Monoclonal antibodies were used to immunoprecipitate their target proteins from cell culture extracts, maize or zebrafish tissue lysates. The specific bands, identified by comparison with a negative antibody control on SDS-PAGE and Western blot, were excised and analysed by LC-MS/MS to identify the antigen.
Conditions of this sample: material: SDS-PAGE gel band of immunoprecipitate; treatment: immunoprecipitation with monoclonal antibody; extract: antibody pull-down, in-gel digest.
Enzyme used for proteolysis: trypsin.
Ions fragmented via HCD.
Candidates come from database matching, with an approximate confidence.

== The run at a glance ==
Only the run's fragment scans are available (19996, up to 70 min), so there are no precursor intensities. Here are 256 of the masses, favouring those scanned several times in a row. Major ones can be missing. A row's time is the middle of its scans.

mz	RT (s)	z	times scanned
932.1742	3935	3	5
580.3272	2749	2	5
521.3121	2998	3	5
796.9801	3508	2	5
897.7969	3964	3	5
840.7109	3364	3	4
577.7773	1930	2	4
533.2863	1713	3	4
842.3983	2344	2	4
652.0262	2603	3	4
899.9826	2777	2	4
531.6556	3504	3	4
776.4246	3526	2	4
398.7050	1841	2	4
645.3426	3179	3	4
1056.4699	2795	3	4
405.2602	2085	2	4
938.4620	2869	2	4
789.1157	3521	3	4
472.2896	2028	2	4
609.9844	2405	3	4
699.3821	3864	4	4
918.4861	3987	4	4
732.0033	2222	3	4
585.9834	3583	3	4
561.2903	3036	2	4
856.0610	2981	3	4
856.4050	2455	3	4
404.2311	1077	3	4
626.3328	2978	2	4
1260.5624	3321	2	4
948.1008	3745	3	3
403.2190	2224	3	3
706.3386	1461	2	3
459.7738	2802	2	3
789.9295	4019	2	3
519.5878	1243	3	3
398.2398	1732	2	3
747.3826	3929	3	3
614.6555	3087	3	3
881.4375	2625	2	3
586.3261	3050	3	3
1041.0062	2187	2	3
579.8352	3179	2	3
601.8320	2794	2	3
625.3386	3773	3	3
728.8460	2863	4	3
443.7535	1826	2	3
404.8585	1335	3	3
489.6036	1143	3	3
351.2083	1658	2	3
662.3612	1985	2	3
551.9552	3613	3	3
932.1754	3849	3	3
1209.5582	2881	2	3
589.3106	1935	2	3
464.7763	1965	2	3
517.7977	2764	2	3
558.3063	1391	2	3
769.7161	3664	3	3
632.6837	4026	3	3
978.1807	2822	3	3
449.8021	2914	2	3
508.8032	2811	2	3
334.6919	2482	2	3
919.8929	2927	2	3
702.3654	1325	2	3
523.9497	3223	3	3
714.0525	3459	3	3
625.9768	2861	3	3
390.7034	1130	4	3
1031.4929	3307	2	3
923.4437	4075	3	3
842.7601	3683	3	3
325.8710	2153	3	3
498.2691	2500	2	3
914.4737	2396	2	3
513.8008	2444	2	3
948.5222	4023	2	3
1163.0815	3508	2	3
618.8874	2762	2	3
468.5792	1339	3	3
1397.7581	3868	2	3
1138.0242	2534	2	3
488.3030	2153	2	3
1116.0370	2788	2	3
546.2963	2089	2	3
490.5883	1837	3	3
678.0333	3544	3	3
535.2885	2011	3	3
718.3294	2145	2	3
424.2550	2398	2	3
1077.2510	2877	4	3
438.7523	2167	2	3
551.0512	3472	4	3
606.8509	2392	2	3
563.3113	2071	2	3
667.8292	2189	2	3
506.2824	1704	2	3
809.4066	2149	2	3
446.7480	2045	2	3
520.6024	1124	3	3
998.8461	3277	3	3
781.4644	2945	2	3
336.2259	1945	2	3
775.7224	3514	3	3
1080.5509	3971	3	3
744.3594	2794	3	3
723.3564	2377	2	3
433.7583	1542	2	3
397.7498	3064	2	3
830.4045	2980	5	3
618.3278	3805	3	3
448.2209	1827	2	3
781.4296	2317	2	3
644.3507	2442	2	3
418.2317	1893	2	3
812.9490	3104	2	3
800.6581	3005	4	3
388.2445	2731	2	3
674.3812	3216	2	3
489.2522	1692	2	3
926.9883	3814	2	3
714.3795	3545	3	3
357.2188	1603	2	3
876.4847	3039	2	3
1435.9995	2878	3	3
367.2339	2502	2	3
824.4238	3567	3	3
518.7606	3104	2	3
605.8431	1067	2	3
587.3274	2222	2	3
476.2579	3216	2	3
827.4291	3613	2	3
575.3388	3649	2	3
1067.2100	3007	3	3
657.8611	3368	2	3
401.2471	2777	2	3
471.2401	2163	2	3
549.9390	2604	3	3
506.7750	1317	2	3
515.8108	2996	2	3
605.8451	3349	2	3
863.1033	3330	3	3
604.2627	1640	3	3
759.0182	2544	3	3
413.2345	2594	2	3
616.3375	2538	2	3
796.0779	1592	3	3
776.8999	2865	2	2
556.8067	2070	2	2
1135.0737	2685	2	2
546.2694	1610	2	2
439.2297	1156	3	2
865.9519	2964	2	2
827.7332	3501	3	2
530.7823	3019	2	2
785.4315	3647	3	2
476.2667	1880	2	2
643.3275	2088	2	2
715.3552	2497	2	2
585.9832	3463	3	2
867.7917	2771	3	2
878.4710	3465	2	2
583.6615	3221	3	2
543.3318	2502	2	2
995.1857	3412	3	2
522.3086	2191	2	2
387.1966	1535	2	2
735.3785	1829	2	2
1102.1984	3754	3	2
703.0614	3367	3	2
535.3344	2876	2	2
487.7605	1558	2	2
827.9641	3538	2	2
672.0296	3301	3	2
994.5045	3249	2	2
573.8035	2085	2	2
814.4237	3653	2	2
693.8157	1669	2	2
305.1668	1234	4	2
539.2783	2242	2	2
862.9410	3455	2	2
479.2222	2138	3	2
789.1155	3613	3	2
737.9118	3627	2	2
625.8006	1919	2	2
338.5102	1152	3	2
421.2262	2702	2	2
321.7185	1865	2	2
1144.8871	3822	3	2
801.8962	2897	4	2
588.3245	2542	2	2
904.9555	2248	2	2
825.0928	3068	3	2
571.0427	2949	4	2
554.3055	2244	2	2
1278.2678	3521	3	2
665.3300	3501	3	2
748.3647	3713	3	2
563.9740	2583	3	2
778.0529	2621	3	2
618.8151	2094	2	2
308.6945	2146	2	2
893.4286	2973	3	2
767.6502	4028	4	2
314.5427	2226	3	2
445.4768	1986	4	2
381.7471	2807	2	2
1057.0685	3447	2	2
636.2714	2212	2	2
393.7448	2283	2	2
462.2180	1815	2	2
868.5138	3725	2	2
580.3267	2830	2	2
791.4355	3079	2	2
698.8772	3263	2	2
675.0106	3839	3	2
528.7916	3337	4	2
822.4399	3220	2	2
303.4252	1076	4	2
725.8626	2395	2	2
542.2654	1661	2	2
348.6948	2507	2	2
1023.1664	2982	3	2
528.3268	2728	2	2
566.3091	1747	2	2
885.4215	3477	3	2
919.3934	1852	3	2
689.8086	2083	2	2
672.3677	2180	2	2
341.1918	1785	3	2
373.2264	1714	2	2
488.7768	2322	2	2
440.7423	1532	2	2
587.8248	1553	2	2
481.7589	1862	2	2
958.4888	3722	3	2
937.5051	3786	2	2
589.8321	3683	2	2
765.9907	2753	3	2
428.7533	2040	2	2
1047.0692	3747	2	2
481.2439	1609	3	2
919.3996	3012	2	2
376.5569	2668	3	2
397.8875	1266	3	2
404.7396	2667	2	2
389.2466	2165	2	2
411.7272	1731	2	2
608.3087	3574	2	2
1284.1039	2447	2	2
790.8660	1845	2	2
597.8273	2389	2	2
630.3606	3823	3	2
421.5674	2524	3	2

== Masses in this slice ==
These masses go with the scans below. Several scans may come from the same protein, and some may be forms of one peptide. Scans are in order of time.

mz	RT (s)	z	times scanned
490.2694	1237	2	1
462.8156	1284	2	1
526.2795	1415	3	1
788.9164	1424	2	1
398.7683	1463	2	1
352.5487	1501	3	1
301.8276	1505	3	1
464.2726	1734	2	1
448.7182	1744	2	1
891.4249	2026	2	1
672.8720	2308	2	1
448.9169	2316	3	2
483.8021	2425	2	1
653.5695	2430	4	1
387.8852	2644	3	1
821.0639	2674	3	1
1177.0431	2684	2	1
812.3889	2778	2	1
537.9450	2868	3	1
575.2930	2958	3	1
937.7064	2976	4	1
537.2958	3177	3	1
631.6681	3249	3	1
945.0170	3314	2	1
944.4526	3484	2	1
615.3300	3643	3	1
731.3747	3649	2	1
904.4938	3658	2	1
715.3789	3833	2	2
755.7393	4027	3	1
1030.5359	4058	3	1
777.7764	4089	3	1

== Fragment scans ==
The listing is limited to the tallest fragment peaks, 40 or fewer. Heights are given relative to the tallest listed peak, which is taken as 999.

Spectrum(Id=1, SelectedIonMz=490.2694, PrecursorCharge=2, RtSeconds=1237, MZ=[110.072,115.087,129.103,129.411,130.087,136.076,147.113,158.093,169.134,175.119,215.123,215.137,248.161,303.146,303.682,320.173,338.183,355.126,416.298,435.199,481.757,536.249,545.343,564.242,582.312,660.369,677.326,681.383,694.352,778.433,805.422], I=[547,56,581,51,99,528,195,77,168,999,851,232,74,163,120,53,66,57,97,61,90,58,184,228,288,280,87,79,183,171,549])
Top candidate: YRDELKR, 99%
From: DNA replication licensing factor MCM5 (MCM5, P33992, Homo sapiens)
Peaks accounted for:
- 136.076: Y immonium
- 158.093: y1-NH3
- 175.119: y1
- 303.146: b2-NH3
- 320.173: b2
- 416.298: y3
- 435.199: b3
- 481.757: parent-NH3++
- 536.249: a4
- 545.343: y4
- 564.242: b4
- 660.369: y5
- 677.326: b5
- 805.422: b6

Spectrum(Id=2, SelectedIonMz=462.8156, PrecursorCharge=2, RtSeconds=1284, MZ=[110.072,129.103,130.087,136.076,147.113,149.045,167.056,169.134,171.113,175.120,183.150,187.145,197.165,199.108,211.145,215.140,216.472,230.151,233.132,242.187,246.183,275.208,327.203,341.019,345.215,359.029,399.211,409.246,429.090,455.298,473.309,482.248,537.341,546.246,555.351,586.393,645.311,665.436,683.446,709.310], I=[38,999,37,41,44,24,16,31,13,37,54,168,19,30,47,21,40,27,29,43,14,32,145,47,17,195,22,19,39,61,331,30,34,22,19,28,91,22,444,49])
Top candidate: IKPLPTKK, 99%
From: Lysine-specific histone demethylase 1A (KDM1A, O60341, Homo sapiens)
Peaks accounted for:
- 129.103: y1-H2O
- 130.087: y1-NH3
- 147.113: y1
- 242.187: b2
- 275.208: y2
- 327.203: internal PTK
- 409.246: internal PLPT
- 455.298: y4-H2O
- 473.309: y4
- 537.341: internal PLPTK
- 586.393: y5
- 665.436: y6-H2O
- 683.446: y6

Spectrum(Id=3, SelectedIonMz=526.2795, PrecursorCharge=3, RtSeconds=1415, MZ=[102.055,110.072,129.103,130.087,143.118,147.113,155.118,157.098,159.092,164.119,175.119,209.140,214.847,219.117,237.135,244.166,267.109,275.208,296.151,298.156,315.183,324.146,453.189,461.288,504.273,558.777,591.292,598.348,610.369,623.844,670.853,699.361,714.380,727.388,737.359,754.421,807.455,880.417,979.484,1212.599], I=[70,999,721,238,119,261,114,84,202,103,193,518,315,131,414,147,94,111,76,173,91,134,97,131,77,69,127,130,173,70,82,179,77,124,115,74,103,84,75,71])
Top candidate: HVKDEQIEHWKK, 99%
From: Lysine-specific histone demethylase 1A (KDM1A, O60341, Homo sapiens)
Peaks accounted for:
- 102.055: E immonium
- 110.072: H immonium
- 129.103: y1-H2O
- 130.087: y1-NH3
- 147.113: y1
- 159.092: W immonium
- 209.140: a2
- 237.135: b2
- 267.109: internal EH
- 275.208: y2
- 296.151: b5-H2O++
- 315.183: internal WK
- 324.146: internal HW
- 453.189: internal EHW
- 461.288: y3
- 558.777: b9++
- 591.292: b5-H2O
- 598.348: y4
- 670.853: y10++
- 727.388: y5
- 737.359: b6
- 979.484: b8
- 1212.599: y9

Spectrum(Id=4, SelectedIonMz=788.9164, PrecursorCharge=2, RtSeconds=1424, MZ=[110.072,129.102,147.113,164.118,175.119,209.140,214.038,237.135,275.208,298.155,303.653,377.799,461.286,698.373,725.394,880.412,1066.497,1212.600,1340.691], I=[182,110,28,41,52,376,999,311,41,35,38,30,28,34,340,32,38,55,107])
Same neutral mass as scan 3, in a different charge state and at about the same time. Recurring here: that scan's b2, y1, y2, y3 and y9.
Top candidate: HVKDEQIEHWKK, 90%
From: Lysine-specific histone demethylase 1A (KDM1A, O60341, Homo sapiens)
Peaks accounted for:
- 110.072: H immonium
- 129.102: y1-H2O
- 147.113: y1
- 209.140: a2
- 237.135: b2
- 275.208: y2
- 461.286: y3
- 1212.600: y9
- 1340.691: y10

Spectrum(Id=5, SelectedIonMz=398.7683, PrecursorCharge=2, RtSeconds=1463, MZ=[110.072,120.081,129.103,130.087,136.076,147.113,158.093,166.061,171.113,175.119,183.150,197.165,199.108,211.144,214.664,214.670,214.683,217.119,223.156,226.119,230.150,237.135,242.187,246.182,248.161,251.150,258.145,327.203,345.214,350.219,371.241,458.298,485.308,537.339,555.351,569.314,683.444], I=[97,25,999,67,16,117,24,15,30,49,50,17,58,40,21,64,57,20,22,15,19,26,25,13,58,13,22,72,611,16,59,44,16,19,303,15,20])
Against scan 2, this peptide measures about 128.09 Da lighter. Recurring here: that scan's b2 and y1. Moved by the same mass: that scan's y4 to 345.214 (y3 here), y5 to 458.298 (y4 here), y6 to 555.351 (y5 here).
Top candidate: IKPLPTK, 99%
From: Lysine-specific histone demethylase 1A (KDM1A, O60341, Homo sapiens) (or a close relative)
Peaks accounted for:
- 129.103: y1-H2O
- 130.087: y1-NH3
- 147.113: y1
- 171.113: internal PT-CO
- 183.150: internal PL-CO
- 199.108: internal PT
- 211.144: internal PL
- 230.150: y2-H2O
- 242.187: b2
- 248.161: y2
- 327.203: y3-H2O
- 345.214: y3
- 458.298: y4
- 537.339: y5-H2O
- 555.351: y5
- 683.444: y6

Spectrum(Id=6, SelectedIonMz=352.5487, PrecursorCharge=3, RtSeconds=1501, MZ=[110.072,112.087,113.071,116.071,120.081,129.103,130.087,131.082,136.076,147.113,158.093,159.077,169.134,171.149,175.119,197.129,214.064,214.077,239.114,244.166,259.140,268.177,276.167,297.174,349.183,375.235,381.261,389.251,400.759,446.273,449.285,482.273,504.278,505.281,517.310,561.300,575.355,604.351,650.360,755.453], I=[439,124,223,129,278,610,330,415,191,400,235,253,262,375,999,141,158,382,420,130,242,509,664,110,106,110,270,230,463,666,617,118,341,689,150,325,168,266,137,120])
Top candidate: KRLPDGLTR, 99%
From: DNA replication licensing factor MCM5 (MCM5, P33992, Homo sapiens)
Peaks accounted for:
- 112.087: R-NH3 immonium
- 158.093: y1-NH3
- 175.119: y1
- 259.140: y2-NH3
- 268.177: b2-NH3
- 276.167: y2
- 297.174: b5-NH3++
- 381.261: b3-NH3
- 389.251: y3
- 446.273: y4
- 482.273: internal RLPD
- 561.300: y5
- 650.360: b6-NH3

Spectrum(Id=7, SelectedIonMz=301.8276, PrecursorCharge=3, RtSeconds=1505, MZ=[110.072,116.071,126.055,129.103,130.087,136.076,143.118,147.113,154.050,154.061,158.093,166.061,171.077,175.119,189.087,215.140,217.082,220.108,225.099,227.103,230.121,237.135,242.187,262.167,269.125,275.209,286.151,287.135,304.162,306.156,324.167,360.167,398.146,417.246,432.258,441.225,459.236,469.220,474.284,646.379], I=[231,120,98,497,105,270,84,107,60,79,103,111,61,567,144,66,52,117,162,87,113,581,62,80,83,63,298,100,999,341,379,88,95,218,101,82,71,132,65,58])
Top candidate: VHSYLER, 99%
From: Lysine-specific histone demethylase 1A (KDM1A, O60341, Homo sapiens)
Peaks accounted for:
- 110.072: H immonium
- 136.076: Y immonium
- 158.093: y1-NH3
- 175.119: y1
- 225.099: internal HS
- 237.135: b2
- 286.151: y2-H2O
- 287.135: y2-NH3
- 304.162: y2
- 306.156: b3-H2O
- 324.167: b3
- 417.246: y3
- 469.220: b4-H2O

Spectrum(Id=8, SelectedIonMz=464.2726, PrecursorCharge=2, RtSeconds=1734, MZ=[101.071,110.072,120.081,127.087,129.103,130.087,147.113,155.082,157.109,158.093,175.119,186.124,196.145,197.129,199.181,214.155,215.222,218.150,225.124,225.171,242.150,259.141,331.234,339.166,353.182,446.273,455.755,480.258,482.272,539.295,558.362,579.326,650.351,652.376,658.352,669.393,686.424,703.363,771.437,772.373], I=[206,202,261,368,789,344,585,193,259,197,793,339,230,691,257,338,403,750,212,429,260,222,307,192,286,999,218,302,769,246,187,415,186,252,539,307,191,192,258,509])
Top candidate: RLPDGLTR, 99%
From: DNA replication licensing factor MCM5 (MCM5, P33992, Homo sapiens)
Peaks accounted for:
- 157.109: y1-H2O
- 158.093: y1-NH3
- 175.119: y1
- 259.141: y2-NH3
- 446.273: y4
- 455.755: parent-NH3++
- 482.272: b4
- 539.295: b5
- 652.376: b6
- 658.352: y6
- 771.437: y7

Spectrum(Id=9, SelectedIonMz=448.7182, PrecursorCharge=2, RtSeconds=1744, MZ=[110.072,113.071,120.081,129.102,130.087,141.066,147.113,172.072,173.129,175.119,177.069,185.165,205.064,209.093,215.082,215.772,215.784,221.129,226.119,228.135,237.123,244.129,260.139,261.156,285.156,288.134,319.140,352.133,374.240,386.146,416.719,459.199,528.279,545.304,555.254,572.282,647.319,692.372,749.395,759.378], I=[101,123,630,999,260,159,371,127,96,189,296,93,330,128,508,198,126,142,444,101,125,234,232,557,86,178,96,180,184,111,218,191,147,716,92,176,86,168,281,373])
Top candidate: M(ox)GFGNLNK, 99%
From: Lysine-specific histone demethylase 1A (KDM1A, O60341, Homo sapiens)
Peaks accounted for:
- 120.081: F immonium
- 129.102: y1-H2O
- 130.087: y1-NH3
- 141.066: b2-CH4SO
- 147.113: y1
- 172.072: internal GN
- 177.069: a2
- 205.064: b2
- 228.135: internal NL
- 244.129: y2-NH3
- 261.156: y2
- 285.156: internal GNL
- 288.134: b3-CH4SO
- 319.140: internal FGN
- 352.133: b3
- 374.240: y3
- 416.719: parent-CH4SO++
- 459.199: b5-CH4SO
- 528.279: y5-NH3
- 545.304: y5
- 572.282: b6-CH4SO
- 692.372: y6
- 749.395: y7

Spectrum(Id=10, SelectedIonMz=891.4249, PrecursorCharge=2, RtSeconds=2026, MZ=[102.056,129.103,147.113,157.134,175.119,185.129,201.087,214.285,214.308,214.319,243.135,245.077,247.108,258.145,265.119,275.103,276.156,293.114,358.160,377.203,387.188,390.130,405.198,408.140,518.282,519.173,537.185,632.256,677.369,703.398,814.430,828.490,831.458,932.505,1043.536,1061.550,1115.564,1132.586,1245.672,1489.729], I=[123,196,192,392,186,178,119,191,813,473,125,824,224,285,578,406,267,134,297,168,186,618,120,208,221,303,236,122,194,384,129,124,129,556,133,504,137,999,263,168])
Top candidate: EYDELAETQGKLEEK, 99%
From: Lysine-specific histone demethylase 1A (KDM1A, O60341, Homo sapiens)
Peaks accounted for:
- 102.056: a1
- 129.103: y1-H2O
- 147.113: y1
- 157.134: internal LA-CO
- 185.129: internal LA
- 201.087: internal AE
- 243.135: internal EL
- 245.077: internal DE
- 258.145: y2-H2O
- 265.119: a2
- 275.103: b2-H2O
- 276.156: y2
- 293.114: b2
- 358.160: internal DEL
- 387.188: y3-H2O
- 390.130: b3-H2O
- 405.198: y3
- 408.140: b3
- 518.282: y4
- 519.173: b4-H2O
- 537.185: b4
- 632.256: b5-H2O
- 703.398: y6
- 814.430: y7-NH3
- 831.458: y7
- 932.505: y8
- 1043.536: y9-H2O
- 1061.550: y9
- 1115.564: y10-NH3
- 1132.586: y10
- 1245.672: y11
- 1489.729: y13

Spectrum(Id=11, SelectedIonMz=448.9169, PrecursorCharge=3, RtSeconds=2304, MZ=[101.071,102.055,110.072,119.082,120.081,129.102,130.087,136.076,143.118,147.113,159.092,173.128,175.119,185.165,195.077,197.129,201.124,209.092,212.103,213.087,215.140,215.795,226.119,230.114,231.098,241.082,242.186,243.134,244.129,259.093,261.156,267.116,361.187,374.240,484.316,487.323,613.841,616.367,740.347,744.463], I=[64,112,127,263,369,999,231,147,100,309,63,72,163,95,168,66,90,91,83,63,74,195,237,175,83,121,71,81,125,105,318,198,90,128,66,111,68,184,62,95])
Top candidate: TQEELKELLNK, 99%
From: Lysine-specific histone demethylase 1A (KDM1A, O60341, Homo sapiens)
Peaks accounted for:
- 101.071: Q immonium
- 102.055: E immonium
- 129.102: y1-H2O
- 130.087: y1-NH3
- 147.113: y1
- 212.103: b2-H2O
- 213.087: b2-NH3
- 230.114: b2
- 244.129: y2-NH3
- 261.156: y2
- 374.240: y3
- 484.316: internal LKEL
- 487.323: y4
- 613.841: y10-NH3++
- 616.367: y5
- 744.463: y6

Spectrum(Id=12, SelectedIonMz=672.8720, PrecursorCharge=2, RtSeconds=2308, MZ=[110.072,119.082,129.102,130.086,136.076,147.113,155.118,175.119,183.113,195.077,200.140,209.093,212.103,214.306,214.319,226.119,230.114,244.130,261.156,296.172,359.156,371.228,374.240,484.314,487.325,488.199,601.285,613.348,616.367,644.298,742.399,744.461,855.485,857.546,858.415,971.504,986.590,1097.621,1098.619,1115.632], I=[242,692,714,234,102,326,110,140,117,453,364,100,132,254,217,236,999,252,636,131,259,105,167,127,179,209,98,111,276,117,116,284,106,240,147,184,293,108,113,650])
The same neutral mass as scan 11, in a different charge state and at about the same time. The peaks in common include scan 11's b2, y1, y2, y3, y4, y5 and y6.
Top candidate: TQEELKELLNK, 99%
From: Lysine-specific histone demethylase 1A (KDM1A, O60341, Homo sapiens)
Peaks accounted for:
- 129.102: y1-H2O
- 130.086: y1-NH3
- 147.113: y1
- 212.103: b2-H2O
- 230.114: b2
- 244.130: y2-NH3
- 261.156: y2
- 359.156: b3
- 371.228: internal ELK
- 374.240: y3
- 484.314: internal LKEL
- 487.325: y4
- 488.199: b4
- 601.285: b5
- 613.348: y10-H2O++
- 616.367: y5
- 744.461: y6
- 857.546: y7
- 858.415: b7
- 971.504: b8
- 986.590: y8
- 1097.621: y9-H2O
- 1098.619: y9-H2O M+1
- 1115.632: y9

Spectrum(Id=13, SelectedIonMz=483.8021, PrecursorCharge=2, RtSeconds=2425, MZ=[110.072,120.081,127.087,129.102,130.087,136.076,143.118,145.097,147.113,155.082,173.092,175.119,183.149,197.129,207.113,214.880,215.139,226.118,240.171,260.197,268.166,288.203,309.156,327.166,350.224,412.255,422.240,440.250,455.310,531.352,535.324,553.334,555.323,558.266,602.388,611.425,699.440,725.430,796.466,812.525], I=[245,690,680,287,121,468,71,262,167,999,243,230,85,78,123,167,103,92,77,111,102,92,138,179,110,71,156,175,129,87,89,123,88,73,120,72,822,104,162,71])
Top candidate: GPLPAGTILK, 99%
From: Host cell factor 1 (HCFC1, P51610, Homo sapiens)
Peaks accounted for:
- 127.087: a2
- 129.102: y1-H2O
- 130.087: y1-NH3
- 147.113: y1
- 155.082: b2
- 197.129: internal TI-H2O
- 215.139: internal TI
- 226.118: internal PAG
- 240.171: a3
- 260.197: y2
- 268.166: b3
- 327.166: internal PAGT
- 350.224: y7++
- 440.250: internal PAGTI
- 531.352: y5
- 553.334: internal PAGTIL
- 602.388: y6
- 699.440: y7
- 812.525: y8

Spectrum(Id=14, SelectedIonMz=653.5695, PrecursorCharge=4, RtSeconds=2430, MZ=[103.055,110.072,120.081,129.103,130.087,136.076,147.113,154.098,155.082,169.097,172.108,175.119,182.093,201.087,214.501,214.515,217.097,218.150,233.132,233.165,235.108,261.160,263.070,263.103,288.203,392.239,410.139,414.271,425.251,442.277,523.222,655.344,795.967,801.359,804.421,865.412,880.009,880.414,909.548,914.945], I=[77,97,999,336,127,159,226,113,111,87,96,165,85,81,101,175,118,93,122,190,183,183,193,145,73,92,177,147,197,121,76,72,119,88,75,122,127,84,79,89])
Top candidate: FDM(ox)IFIVKDEHNEERDVM(ox)LAK, 90%
From: DNA replication licensing factor MCM5 (MCM5, P33992, Homo sapiens)
Peaks accounted for:
- 110.072: H immonium
- 120.081: F immonium
- 129.103: y1-H2O
- 130.087: y1-NH3
- 147.113: y1
- 218.150: y2
- 233.165: internal IF-CO
- 235.108: a2
- 261.160: internal IF
- 263.070: internal DM(ox)
- 263.103: b2
- 410.139: b3
- 414.271: y4-CH4SO
- 523.222: b4
- 801.359: y13++
- 865.412: y14++
- 914.945: y15++

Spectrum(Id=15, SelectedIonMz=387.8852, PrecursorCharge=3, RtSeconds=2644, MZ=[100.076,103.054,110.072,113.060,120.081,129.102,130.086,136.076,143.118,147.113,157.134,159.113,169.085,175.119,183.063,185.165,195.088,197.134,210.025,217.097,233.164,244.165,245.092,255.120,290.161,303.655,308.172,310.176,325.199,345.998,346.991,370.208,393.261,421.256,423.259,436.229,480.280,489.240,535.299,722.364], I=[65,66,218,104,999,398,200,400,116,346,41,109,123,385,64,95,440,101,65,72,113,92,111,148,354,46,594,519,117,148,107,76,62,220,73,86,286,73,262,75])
Top candidate: HGLINFGIYK, 99%
From: Lysine-specific histone demethylase 1A (KDM1A, O60341, Homo sapiens)
Peaks accounted for:
- 110.072: H immonium
- 120.081: F immonium
- 129.102: y1-H2O
- 130.086: y1-NH3
- 136.076: Y immonium
- 147.113: y1
- 195.088: b2
- 290.161: b3-H2O
- 308.172: b3
- 310.176: y2
- 393.261: a4
- 421.256: b4
- 423.259: y3
- 480.280: y4
- 535.299: b5
- 722.364: b7-NH3

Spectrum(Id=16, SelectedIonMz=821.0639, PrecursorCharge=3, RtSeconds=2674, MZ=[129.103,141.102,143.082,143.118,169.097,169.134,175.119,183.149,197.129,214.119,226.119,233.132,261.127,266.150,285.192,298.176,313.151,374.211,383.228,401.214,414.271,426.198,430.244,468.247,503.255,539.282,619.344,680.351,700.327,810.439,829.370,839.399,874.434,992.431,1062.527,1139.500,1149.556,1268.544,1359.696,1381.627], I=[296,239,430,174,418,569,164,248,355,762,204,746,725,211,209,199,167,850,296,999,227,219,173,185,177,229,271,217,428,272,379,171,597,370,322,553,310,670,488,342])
Top candidate: APSEEDSLSSVPISPYKDEPWK, 90%
From: Small ribosomal subunit protein mS40 (MRPS18B, Q9Y676, Homo sapiens)
Peaks accounted for:
- 129.103: y1-H2O
- 141.102: a2
- 169.097: b2
- 430.244: y3
- 680.351: y11++
- 1062.527: y8
- 1149.556: y9
- 1359.696: y11
Probably co-isolated: M(ox)LIEFYESPDPER (2+), giving y1 175.119, b2 261.127, b3 374.211, y3 401.214, b4 503.255, y6 700.327, y7 829.370, y8 992.431, y9 1139.500, y10 1268.544, y11 1381.627

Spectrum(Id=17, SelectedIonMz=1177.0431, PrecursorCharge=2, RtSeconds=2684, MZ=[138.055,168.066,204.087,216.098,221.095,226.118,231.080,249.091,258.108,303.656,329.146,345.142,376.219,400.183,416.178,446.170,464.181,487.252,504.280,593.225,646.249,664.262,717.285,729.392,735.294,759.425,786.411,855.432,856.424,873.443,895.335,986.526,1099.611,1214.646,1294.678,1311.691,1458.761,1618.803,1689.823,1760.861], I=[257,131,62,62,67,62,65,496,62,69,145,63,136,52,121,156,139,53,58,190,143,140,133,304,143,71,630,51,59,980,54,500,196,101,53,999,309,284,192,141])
Top candidate: M(ox)TSQEAAC(cam)FPDIISGPQQTQK, 99%
From: Lysine-specific histone demethylase 1A (KDM1A, O60341, Homo sapiens)
Peaks accounted for:
- 216.098: internal SQ
- 221.095: a2
- 226.118: internal PQ
- 231.080: b2-H2O
- 249.091: b2
- 258.108: internal QE
- 329.146: internal QEA
- 345.142: internal SQE
- 376.219: y3
- 400.183: b4-CH4SO
- 416.178: internal SQEA
- 446.170: b4-H2O
- 464.181: b4
- 487.252: y4-NH3
- 504.280: y4
- 593.225: b5
- 646.249: b6-H2O
- 664.262: b6
- 717.285: b7-H2O
- 729.392: y6
- 735.294: b7
- 786.411: y7
- 855.432: y8-H2O
- 856.424: y8-NH3
- 873.443: y8
- 895.335: b8
- 986.526: y9
- 1099.611: y10
- 1214.646: y11
- 1294.678: y12-NH3
- 1311.691: y12
- 1458.761: y13
- 1618.803: y14
- 1689.823: y15
- 1760.861: y16

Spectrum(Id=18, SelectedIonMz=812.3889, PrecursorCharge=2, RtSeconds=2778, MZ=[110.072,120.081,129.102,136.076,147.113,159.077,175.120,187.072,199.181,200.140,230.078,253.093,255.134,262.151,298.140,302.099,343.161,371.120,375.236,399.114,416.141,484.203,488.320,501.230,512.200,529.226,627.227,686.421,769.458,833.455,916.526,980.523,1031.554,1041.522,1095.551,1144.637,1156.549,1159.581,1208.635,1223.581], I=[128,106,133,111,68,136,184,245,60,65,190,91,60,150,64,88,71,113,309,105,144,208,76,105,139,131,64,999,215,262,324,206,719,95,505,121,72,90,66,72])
Top candidate: GEDNIDFM(ox)PTILSR, 99%
From: DNA replication licensing factor MCM5 (MCM5, P33992, Homo sapiens)
Peaks accounted for:
- 120.081: F immonium
- 159.077: a2
- 175.120: y1
- 187.072: b2
- 230.078: internal DN
- 262.151: y2
- 302.099: b3
- 343.161: internal DNI
- 375.236: y3
- 399.114: b4-NH3
- 416.141: b4
- 488.320: y4
- 501.230: a5
- 512.200: b5-NH3
- 529.226: b5
- 627.227: b6-NH3
- 686.421: y6
- 769.458: y7-CH4SO
- 833.455: y7
- 916.526: y8-CH4SO
- 980.523: y8
- 1031.554: y9-CH4SO
- 1095.551: y9
- 1144.637: y10-CH4SO
- 1208.635: y10

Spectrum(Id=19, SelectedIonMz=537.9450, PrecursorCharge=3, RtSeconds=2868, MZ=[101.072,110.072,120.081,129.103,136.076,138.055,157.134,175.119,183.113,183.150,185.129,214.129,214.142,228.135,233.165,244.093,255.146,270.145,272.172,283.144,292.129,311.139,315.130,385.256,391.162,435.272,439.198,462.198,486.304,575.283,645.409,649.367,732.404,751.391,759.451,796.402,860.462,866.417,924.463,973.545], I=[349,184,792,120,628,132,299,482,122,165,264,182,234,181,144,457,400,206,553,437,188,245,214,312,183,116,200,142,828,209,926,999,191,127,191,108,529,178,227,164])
Top candidate: IADQFLGAM(ox)YTLPR, 99%
From: Lysine-specific histone demethylase 1A (KDM1A, O60341, Homo sapiens)
Peaks accounted for:
- 101.072: Q immonium
- 120.081: F immonium
- 136.076: Y immonium
- 157.134: a2
- 175.119: y1
- 185.129: b2
- 244.093: internal DQ
- 255.146: y2-NH3
- 272.172: y2
- 315.130: internal ADQ
- 385.256: y3
- 391.162: internal DQF
- 462.198: internal ADQF
- 486.304: y4
- 575.283: b5
- 649.367: y5
- 732.404: y6-CH4SO
- 796.402: y6
- 860.462: y8-CH4SO
- 924.463: y8
- 973.545: y9-CH4SO

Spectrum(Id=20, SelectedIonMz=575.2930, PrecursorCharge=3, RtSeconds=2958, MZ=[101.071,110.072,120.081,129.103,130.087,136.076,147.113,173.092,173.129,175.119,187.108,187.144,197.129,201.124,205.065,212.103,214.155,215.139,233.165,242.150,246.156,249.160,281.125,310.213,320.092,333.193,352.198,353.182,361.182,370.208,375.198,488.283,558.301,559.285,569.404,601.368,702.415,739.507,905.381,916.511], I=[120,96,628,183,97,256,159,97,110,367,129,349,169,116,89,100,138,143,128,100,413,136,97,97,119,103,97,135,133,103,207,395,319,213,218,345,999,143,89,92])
Top candidate: QLQSFGM(ox)DVTLLEAR, 99%
From: Lysine-specific histone demethylase 1A (KDM1A, O60341, Homo sapiens)
Peaks accounted for:
- 101.071: a1
- 120.081: F immonium
- 173.129: internal VT-CO
- 175.119: y1
- 187.144: internal TL-CO
- 197.129: internal TL-H2O
- 201.124: internal VT
- 205.065: internal GM(ox)
- 214.155: a2
- 215.139: internal TL
- 242.150: b2
- 246.156: y2
- 320.092: internal GM(ox)D
- 352.198: b3-H2O
- 353.182: b3-NH3
- 370.208: b3
- 375.198: y3
- 488.283: y4
- 601.368: y5
- 702.415: y6
- 905.381: b8-H2O
- 916.511: y8

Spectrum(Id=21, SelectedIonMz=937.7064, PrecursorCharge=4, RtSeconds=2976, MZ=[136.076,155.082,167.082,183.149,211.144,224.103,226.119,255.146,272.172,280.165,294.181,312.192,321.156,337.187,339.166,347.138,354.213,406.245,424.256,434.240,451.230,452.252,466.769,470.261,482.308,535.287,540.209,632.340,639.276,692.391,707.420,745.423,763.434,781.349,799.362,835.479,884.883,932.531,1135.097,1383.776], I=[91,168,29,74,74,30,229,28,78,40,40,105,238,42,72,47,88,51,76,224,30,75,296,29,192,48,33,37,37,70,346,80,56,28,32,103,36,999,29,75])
Top candidate: GSYSYVAAGSSGNDYDLM(ox)AQPITPGPSIPGAPQPIPR, 60%
From: Lysine-specific histone demethylase 1A (KDM1A, O60341, Homo sapiens), if the peptide is right
Peaks accounted for:
- 136.076: Y immonium
- 155.082: internal PG
- 183.149: internal PI-CO
- 211.144: internal PI
- 226.119: internal QP
- 255.146: y2-NH3
- 272.172: y2
- 294.181: internal PIT-H2O
- 312.192: internal PIT
- 339.166: internal PGPS
- 347.138: internal M(ox)AQ
- 354.213: y6++
- 451.230: internal PGAPQ
- 452.252: internal PGPSI
- 466.769: y9++
- 482.308: y4
- 540.209: b5-H2O
- 639.276: b6-H2O
- 692.391: y14++
- 707.420: y6
- 781.349: b8-H2O
- 799.362: b8
- 835.479: y8
- 932.531: y9
- 1135.097: y22++
- 1383.776: y14

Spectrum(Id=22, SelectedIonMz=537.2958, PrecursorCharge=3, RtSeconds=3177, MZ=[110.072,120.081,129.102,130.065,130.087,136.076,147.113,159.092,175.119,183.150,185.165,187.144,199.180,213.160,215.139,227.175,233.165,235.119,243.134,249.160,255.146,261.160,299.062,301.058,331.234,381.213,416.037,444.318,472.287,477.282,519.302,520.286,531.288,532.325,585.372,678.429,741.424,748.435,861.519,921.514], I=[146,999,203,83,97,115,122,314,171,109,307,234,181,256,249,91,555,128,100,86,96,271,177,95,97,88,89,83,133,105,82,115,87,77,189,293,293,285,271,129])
Top candidate: FLLEWGADPHILAK, 90%
From: DNA-binding protein RFXANK (RFXANK, O14593, Homo sapiens)
Peaks accounted for:
- 110.072: H immonium
- 120.081: F immonium
- 129.102: y1-H2O
- 130.087: y1-NH3
- 147.113: y1
- 159.092: W immonium
- 199.180: internal LL-CO
- 215.139: internal LE-CO
- 227.175: internal LL
- 233.165: a2
- 235.119: internal PH
- 243.134: internal LE
- 261.160: b2
- 331.234: y3
- 444.318: y4
- 531.288: parent-H2O+++
- 532.325: internal PHILA
- 678.429: y6
- 921.514: y9

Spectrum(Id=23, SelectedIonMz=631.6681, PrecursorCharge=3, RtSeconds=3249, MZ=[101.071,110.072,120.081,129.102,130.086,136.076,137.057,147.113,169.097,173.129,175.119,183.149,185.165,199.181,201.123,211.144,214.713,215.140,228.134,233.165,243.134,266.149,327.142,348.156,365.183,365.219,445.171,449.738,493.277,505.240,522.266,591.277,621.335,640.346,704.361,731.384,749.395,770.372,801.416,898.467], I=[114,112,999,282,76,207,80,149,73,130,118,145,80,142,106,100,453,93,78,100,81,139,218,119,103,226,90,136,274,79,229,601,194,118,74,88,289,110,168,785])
Top candidate: QQPPAVQFVPPLPEW(diox)K, 90%
From: Lysine-specific histone demethylase 1A (KDM1A, O60341, Homo sapiens)
Peaks accounted for:
- 101.071: a1
- 120.081: F immonium
- 129.102: y1-H2O
- 130.086: y1-NH3
- 147.113: y1
- 169.097: internal PA
- 183.149: internal PL-CO
- 211.144: internal PL
- 228.134: internal VQ
- 266.149: internal PPA
- 348.156: y2-NH3
- 365.183: y2
- 365.219: internal PPAV
- 445.171: internal PEW(diox)
- 449.738: y7++
- 493.277: internal PPAVQ
- 505.240: b5-NH3
- 522.266: b5
- 591.277: y4
- 621.335: b6
- 640.346: internal PPAVQF
- 704.361: y5
- 731.384: b7-H2O
- 749.395: b7
- 801.416: y6
- 898.467: y7

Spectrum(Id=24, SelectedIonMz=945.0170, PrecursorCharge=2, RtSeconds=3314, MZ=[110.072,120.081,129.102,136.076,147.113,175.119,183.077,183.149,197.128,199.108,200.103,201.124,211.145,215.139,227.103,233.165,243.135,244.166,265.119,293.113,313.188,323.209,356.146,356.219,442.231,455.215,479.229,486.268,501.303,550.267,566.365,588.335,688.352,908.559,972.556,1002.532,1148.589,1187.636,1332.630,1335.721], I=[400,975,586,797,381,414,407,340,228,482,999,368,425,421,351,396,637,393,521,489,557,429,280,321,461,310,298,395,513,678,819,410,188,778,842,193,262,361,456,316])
Top candidate: AQLELFSQPLLVANAM(ox)K, 99%
From: Hyccin 2 (HYCC2, Q8IXS8, Homo sapiens)
Peaks accounted for:
- 120.081: F immonium
- 129.102: y1-H2O
- 147.113: y1
- 183.077: b2-NH3
- 200.103: b2
- 313.188: b3
- 356.219: internal LEL
- 442.231: b4
- 479.229: y4
- 486.268: y5-CH4SO
- 550.267: y5
- 908.559: y9-CH4SO
- 972.556: y9

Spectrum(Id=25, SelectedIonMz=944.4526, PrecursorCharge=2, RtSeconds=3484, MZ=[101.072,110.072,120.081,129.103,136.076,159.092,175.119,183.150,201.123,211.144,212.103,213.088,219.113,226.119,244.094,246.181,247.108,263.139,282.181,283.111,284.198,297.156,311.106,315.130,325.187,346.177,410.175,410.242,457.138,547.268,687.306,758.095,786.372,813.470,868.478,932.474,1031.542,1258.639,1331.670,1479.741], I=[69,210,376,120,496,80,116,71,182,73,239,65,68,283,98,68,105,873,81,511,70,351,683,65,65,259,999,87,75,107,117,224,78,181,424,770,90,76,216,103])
Top candidate: M(ox)YVFGGWVPLVM(ox)DDVK, 90%
From: Host cell factor 1 (HCFC1, P51610, Homo sapiens)
Peaks accounted for:
- 120.081: F immonium
- 129.103: y1-H2O
- 136.076: Y immonium
- 159.092: W immonium
- 183.150: internal PL-CO
- 211.144: internal PL
- 246.181: y2
- 247.108: b2-CH4SO
- 263.139: internal YV
- 283.111: a2
- 311.106: b2
- 346.177: b3-CH4SO
- 410.175: b3
- 687.306: internal PLVM(ox)DD
- 868.478: y8-CH4SO
- 932.474: y8
- 1031.542: y9
- 1331.670: y12

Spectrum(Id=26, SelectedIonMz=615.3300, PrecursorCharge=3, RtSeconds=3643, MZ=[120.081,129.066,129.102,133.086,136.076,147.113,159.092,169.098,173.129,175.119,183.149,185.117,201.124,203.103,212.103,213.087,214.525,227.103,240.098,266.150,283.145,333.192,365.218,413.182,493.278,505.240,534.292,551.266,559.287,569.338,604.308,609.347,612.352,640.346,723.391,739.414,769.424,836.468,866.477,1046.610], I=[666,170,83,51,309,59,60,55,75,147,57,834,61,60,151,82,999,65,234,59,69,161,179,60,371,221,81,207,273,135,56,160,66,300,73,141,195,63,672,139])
Top candidate: (pyro)-QQPPAVQFVPPLPEWK, 99%
From: Lysine-specific histone demethylase 1A (KDM1A, O60341, Homo sapiens)
Peaks accounted for:
- 120.081: F immonium
- 129.102: y1-H2O
- 147.113: y1
- 159.092: W immonium
- 212.103: a2
- 240.098: b2
- 266.150: internal PPA
- 333.192: y2
- 365.218: internal PPAV
- 413.182: internal PEW
- 493.278: internal PPAVQ
- 505.240: b5
- 534.292: internal PPLPE
- 559.287: y4
- 604.308: b6
- 640.346: internal PPAVQF
- 769.424: y6
- 866.477: y7

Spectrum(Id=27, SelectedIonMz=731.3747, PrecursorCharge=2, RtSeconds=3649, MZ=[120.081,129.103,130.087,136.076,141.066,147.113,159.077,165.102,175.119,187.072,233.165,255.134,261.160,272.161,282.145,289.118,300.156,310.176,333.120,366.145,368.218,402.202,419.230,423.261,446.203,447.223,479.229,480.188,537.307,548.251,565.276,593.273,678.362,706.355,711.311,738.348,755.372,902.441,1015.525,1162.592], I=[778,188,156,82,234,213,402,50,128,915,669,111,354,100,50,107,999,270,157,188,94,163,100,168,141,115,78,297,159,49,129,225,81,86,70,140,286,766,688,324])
Top candidate: GELFLFW(diox)NLYK, 90%
From: Lysine-specific histone demethylase 1A (KDM1A, O60341, Homo sapiens)
Peaks accounted for:
- 120.081: F immonium
- 129.103: y1-H2O
- 130.087: y1-NH3
- 136.076: Y immonium
- 147.113: y1
- 159.077: a2
- 187.072: b2
- 233.165: internal LF-CO
- 261.160: internal LF
- 272.161: a3
- 282.145: b3-H2O
- 300.156: b3
- 310.176: y2
- 333.120: internal W(diox)N
- 366.145: internal FW(diox)
- 419.230: a4
- 423.261: y3
- 446.203: internal W(diox)NL
- 447.223: b4
- 479.229: internal LFW(diox)
- 480.188: internal FW(diox)N
- 537.307: y4
- 593.273: internal LFW(diox)N
- 738.348: y5-NH3
- 755.372: y5
- 902.441: y6
- 1015.525: y7
- 1162.592: y8

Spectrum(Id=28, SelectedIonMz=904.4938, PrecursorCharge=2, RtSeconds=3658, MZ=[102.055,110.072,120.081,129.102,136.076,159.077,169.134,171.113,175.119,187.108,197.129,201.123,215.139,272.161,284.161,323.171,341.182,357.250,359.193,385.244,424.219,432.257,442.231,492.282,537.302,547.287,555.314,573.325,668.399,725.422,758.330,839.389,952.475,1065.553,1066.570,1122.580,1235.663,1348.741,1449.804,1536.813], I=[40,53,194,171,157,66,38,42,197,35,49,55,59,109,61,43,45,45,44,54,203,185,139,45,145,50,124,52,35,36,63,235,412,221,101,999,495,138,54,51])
Top candidate: TGLSTLLGILYEDKER, 99%
From: Protein unc-93 homolog B1 (UNC93B1, Q9H1C4, Homo sapiens)
Peaks accounted for:
- 102.055: E immonium
- 136.076: Y immonium
- 159.077: b2
- 171.113: internal GL
- 175.119: y1
- 197.129: internal TL-H2O
- 201.123: internal LS
- 215.139: internal TL
- 272.161: b3
- 341.182: b4-H2O
- 359.193: b4
- 385.244: internal TLLG
- 432.257: y3
- 442.231: b5-H2O
- 547.287: y4
- 555.314: b6-H2O
- 573.325: b6
- 668.399: b7-H2O
- 725.422: b8-H2O
- 839.389: y6
- 952.475: y7
- 1065.553: y8
- 1122.580: y9
- 1235.663: y10
- 1348.741: y11
- 1449.804: y12

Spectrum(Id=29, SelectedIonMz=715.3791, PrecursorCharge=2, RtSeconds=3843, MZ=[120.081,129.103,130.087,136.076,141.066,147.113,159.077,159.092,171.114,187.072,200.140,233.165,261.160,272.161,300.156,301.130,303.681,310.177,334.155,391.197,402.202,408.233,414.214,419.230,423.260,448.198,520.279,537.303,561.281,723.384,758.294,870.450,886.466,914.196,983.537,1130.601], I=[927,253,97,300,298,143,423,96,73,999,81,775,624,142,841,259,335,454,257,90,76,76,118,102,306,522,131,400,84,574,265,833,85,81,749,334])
Compared with scan 27, this peptide measures about 31.99 Da lighter. Shared peaks include scan 27's b2, b3, y1, y2, y3 and y4. Moved by the same mass: scan 27's y5 to 723.384, y6 to 870.450, y7 to 983.537, y8 to 1130.601.
Top candidate: GELFLFWNLYK, 99%
From: Lysine-specific histone demethylase 1A (KDM1A, O60341, Homo sapiens)
Peaks accounted for:
- 120.081: F immonium
- 129.103: y1-H2O
- 130.087: y1-NH3
- 136.076: Y immonium
- 147.113: y1
- 159.077: a2
- 159.092: W immonium
- 187.072: b2
- 233.165: internal LF-CO
- 261.160: internal LF
- 272.161: a3
- 300.156: b3
- 301.130: internal WN
- 310.177: y2
- 334.155: internal FW
- 391.197: internal NLY
- 414.214: internal WNL
- 423.260: y3
- 448.198: internal FWN
- 520.279: y4-NH3
- 537.303: y4
- 561.281: internal LFWN
- 723.384: y5
- 870.450: y6
- 983.537: y7
- 1130.601: y8

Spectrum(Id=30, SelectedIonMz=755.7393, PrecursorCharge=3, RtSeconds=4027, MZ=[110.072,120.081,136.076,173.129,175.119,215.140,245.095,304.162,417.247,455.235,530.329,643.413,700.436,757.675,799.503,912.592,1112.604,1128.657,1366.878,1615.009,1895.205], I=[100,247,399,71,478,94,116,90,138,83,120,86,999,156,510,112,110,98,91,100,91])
Top candidate: ESALSLASTGGYTDIVGLLLER, 90%
From: DNA-binding protein RFXANK (RFXANK, O14593, Homo sapiens)
Peaks accounted for:
- 136.076: Y immonium
- 175.119: y1
- 304.162: y2
- 417.247: y3
- 530.329: y4
- 643.413: y5
- 700.436: y6
- 799.503: y7
- 912.592: y8
- 1128.657: y10

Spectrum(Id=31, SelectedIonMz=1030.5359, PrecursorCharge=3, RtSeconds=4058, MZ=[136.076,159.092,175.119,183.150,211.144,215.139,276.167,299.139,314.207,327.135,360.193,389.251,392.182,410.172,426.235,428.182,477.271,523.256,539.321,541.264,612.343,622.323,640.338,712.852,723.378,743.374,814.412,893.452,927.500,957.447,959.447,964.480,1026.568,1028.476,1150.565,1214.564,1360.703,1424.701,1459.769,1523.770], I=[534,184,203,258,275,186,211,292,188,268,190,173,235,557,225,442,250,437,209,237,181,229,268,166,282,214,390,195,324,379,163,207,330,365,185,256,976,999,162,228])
Top candidate: YYTLVPSAVALGM(ox)AIVPLWASM(ox)GNYITR, 90%
From: Protein unc-93 homolog B1 (UNC93B1, Q9H1C4, Homo sapiens)
Peaks accounted for:
- 136.076: Y immonium
- 159.092: W immonium
- 175.119: y1
- 183.150: internal PL-CO
- 211.144: internal PL
- 215.139: internal TL
- 276.167: y2
- 299.139: a2
- 314.207: internal TLV
- 327.135: b2
- 389.251: y3
- 410.172: b3-H2O
- 426.235: internal PSAVA
- 428.182: b3
- 477.271: internal YTLV
- 523.256: b4-H2O
- 539.321: internal PSAVAL
- 541.264: b4
- 612.343: a5
- 622.323: b5-H2O
- 640.338: b5
- 712.852: y12++
- 723.378: y6
- 893.452: y8-CH4SO
- 957.447: y8
- 964.480: y9-CH4SO
- 1028.476: y9
- 1150.565: y10-CH4SO
- 1214.564: y10
- 1360.703: y12-CH4SO
- 1424.701: y12
- 1459.769: y13-CH4SO
- 1523.770: y13

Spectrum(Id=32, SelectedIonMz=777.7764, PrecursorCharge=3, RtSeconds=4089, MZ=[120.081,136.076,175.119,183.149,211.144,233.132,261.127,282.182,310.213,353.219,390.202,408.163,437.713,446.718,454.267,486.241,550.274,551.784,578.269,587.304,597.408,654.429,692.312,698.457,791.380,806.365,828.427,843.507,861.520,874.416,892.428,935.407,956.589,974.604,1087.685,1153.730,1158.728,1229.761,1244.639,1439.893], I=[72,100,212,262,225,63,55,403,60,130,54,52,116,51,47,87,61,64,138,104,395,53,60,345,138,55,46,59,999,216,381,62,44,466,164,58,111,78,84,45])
Top candidate: M(ox)LM(ox)GINVTPIAALLYTPVLIR, 99%
From: Protein unc-93 homolog B1 (UNC93B1, Q9H1C4, Homo sapiens)
Peaks accounted for:
- 136.076: Y immonium
- 175.119: y1
- 183.149: internal PI-CO
- 211.144: internal PI
- 233.132: a2
- 261.127: b2
- 282.182: internal PIA
- 310.213: internal PVL
- 353.219: internal PIAA
- 408.163: b3
- 550.274: a5
- 578.269: b5
- 597.408: y5
- 692.312: b6
- 698.457: y6
- 791.380: b7
- 828.427: b8-CH4SO
- 843.507: y7-H2O
- 861.520: y7
- 874.416: b8-H2O
- 892.428: b8
- 956.589: y8-H2O
- 974.604: y8
- 1087.685: y9
- 1158.728: y10
- 1229.761: y11
- 1244.639: b12
- 1439.893: y13

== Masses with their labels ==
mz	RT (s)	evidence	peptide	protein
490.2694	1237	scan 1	YRDELKR	MCM5
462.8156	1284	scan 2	IKPLPTKK	KDM1A
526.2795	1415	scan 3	HVKDEQIEHWKK	KDM1A
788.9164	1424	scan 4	HVKDEQIEHWKK	KDM1A
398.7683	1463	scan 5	IKPLPTK	KDM1A (or a close relative)
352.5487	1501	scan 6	KRLPDGLTR	MCM5
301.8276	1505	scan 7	VHSYLER	KDM1A
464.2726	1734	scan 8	RLPDGLTR	MCM5
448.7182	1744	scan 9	M(ox)GFGNLNK	KDM1A
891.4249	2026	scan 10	EYDELAETQGKLEEK	KDM1A
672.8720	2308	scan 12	TQEELKELLNK	KDM1A
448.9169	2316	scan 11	TQEELKELLNK	KDM1A
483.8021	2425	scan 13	GPLPAGTILK	HCFC1
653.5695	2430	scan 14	FDM(ox)IFIVKDEHNEERDVM(ox)LAK	MCM5
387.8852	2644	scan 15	HGLINFGIYK	KDM1A
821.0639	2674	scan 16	APSEEDSLSSVPISPYKDEPWK	MRPS18B
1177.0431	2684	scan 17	M(ox)TSQEAAC(cam)FPDIISGPQQTQK	KDM1A
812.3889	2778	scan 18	GEDNIDFM(ox)PTILSR	MCM5
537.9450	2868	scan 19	IADQFLGAM(ox)YTLPR	KDM1A
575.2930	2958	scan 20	QLQSFGM(ox)DVTLLEAR	KDM1A
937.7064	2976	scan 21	GSYSYVAAGSSGNDYDLM(ox)AQPITPGPSIPGAPQPIPR (uncertain)	KDM1A, if the peptide is right
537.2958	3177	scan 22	FLLEWGADPHILAK	RFXANK
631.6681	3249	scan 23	QQPPAVQFVPPLPEW(diox)K	KDM1A
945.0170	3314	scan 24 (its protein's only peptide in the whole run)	AQLELFSQPLLVANAM(ox)K	HYCC2 (rests on one peptide)
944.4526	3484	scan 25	M(ox)YVFGGWVPLVM(ox)DDVK	HCFC1
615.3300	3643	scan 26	(pyro)-QQPPAVQFVPPLPEWK	KDM1A
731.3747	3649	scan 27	GELFLFW(diox)NLYK	KDM1A
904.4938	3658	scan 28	TGLSTLLGILYEDKER	UNC93B1
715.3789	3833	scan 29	GELFLFWNLYK	KDM1A
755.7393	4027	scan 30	ESALSLASTGGYTDIVGLLLER	RFXANK
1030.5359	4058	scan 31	YYTLVPSAVALGM(ox)AIVPLWASM(ox)GNYITR	UNC93B1
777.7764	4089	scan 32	M(ox)LM(ox)GINVTPIAALLYTPVLIR	UNC93B1

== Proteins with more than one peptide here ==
- Scans 1, 6, 8, 14 and 18: 5 peptides of DNA replication licensing factor MCM5 (MCM5, P33992, Homo sapiens). These scans cover residues 55-61, 363-371 and 500-534 of its 734 residues.
- Scans 2, 3, 4, 5, 7, 9, 10, 11, 12, 15, 17, 19, 20, 23, 26, 27 and 29: 13 peptides of Lysine-specific histone demethylase 1A (KDM1A, O60341, Homo sapiens). These scans cover residues 188-208, 252-268, 270-277, 296-310, 422-433, 437-447, 493-507, 632-647, 654-661, 689-699 and 825-838 of its 852 residues. 1 of the peptides could also come from a close relative. Scan 21 may belong here too.
- Scans 13 and 25: 2 peptides of Host cell factor 1 (HCFC1, P51610, Homo sapiens). These scans cover residues 267-282 and 714-723 of its 2035 residues.
- Scans 22 and 30: 2 peptides of DNA-binding protein RFXANK (RFXANK, O14593, Homo sapiens). These scans cover residues 142-155 and 158-179 of its 260 residues.
- Scans 28, 31 and 32: 3 peptides of Protein unc-93 homolog B1 (UNC93B1, Q9H1C4, Homo sapiens). These scans cover residues 111-131, 158-185 and 451-466 of its 597 residues.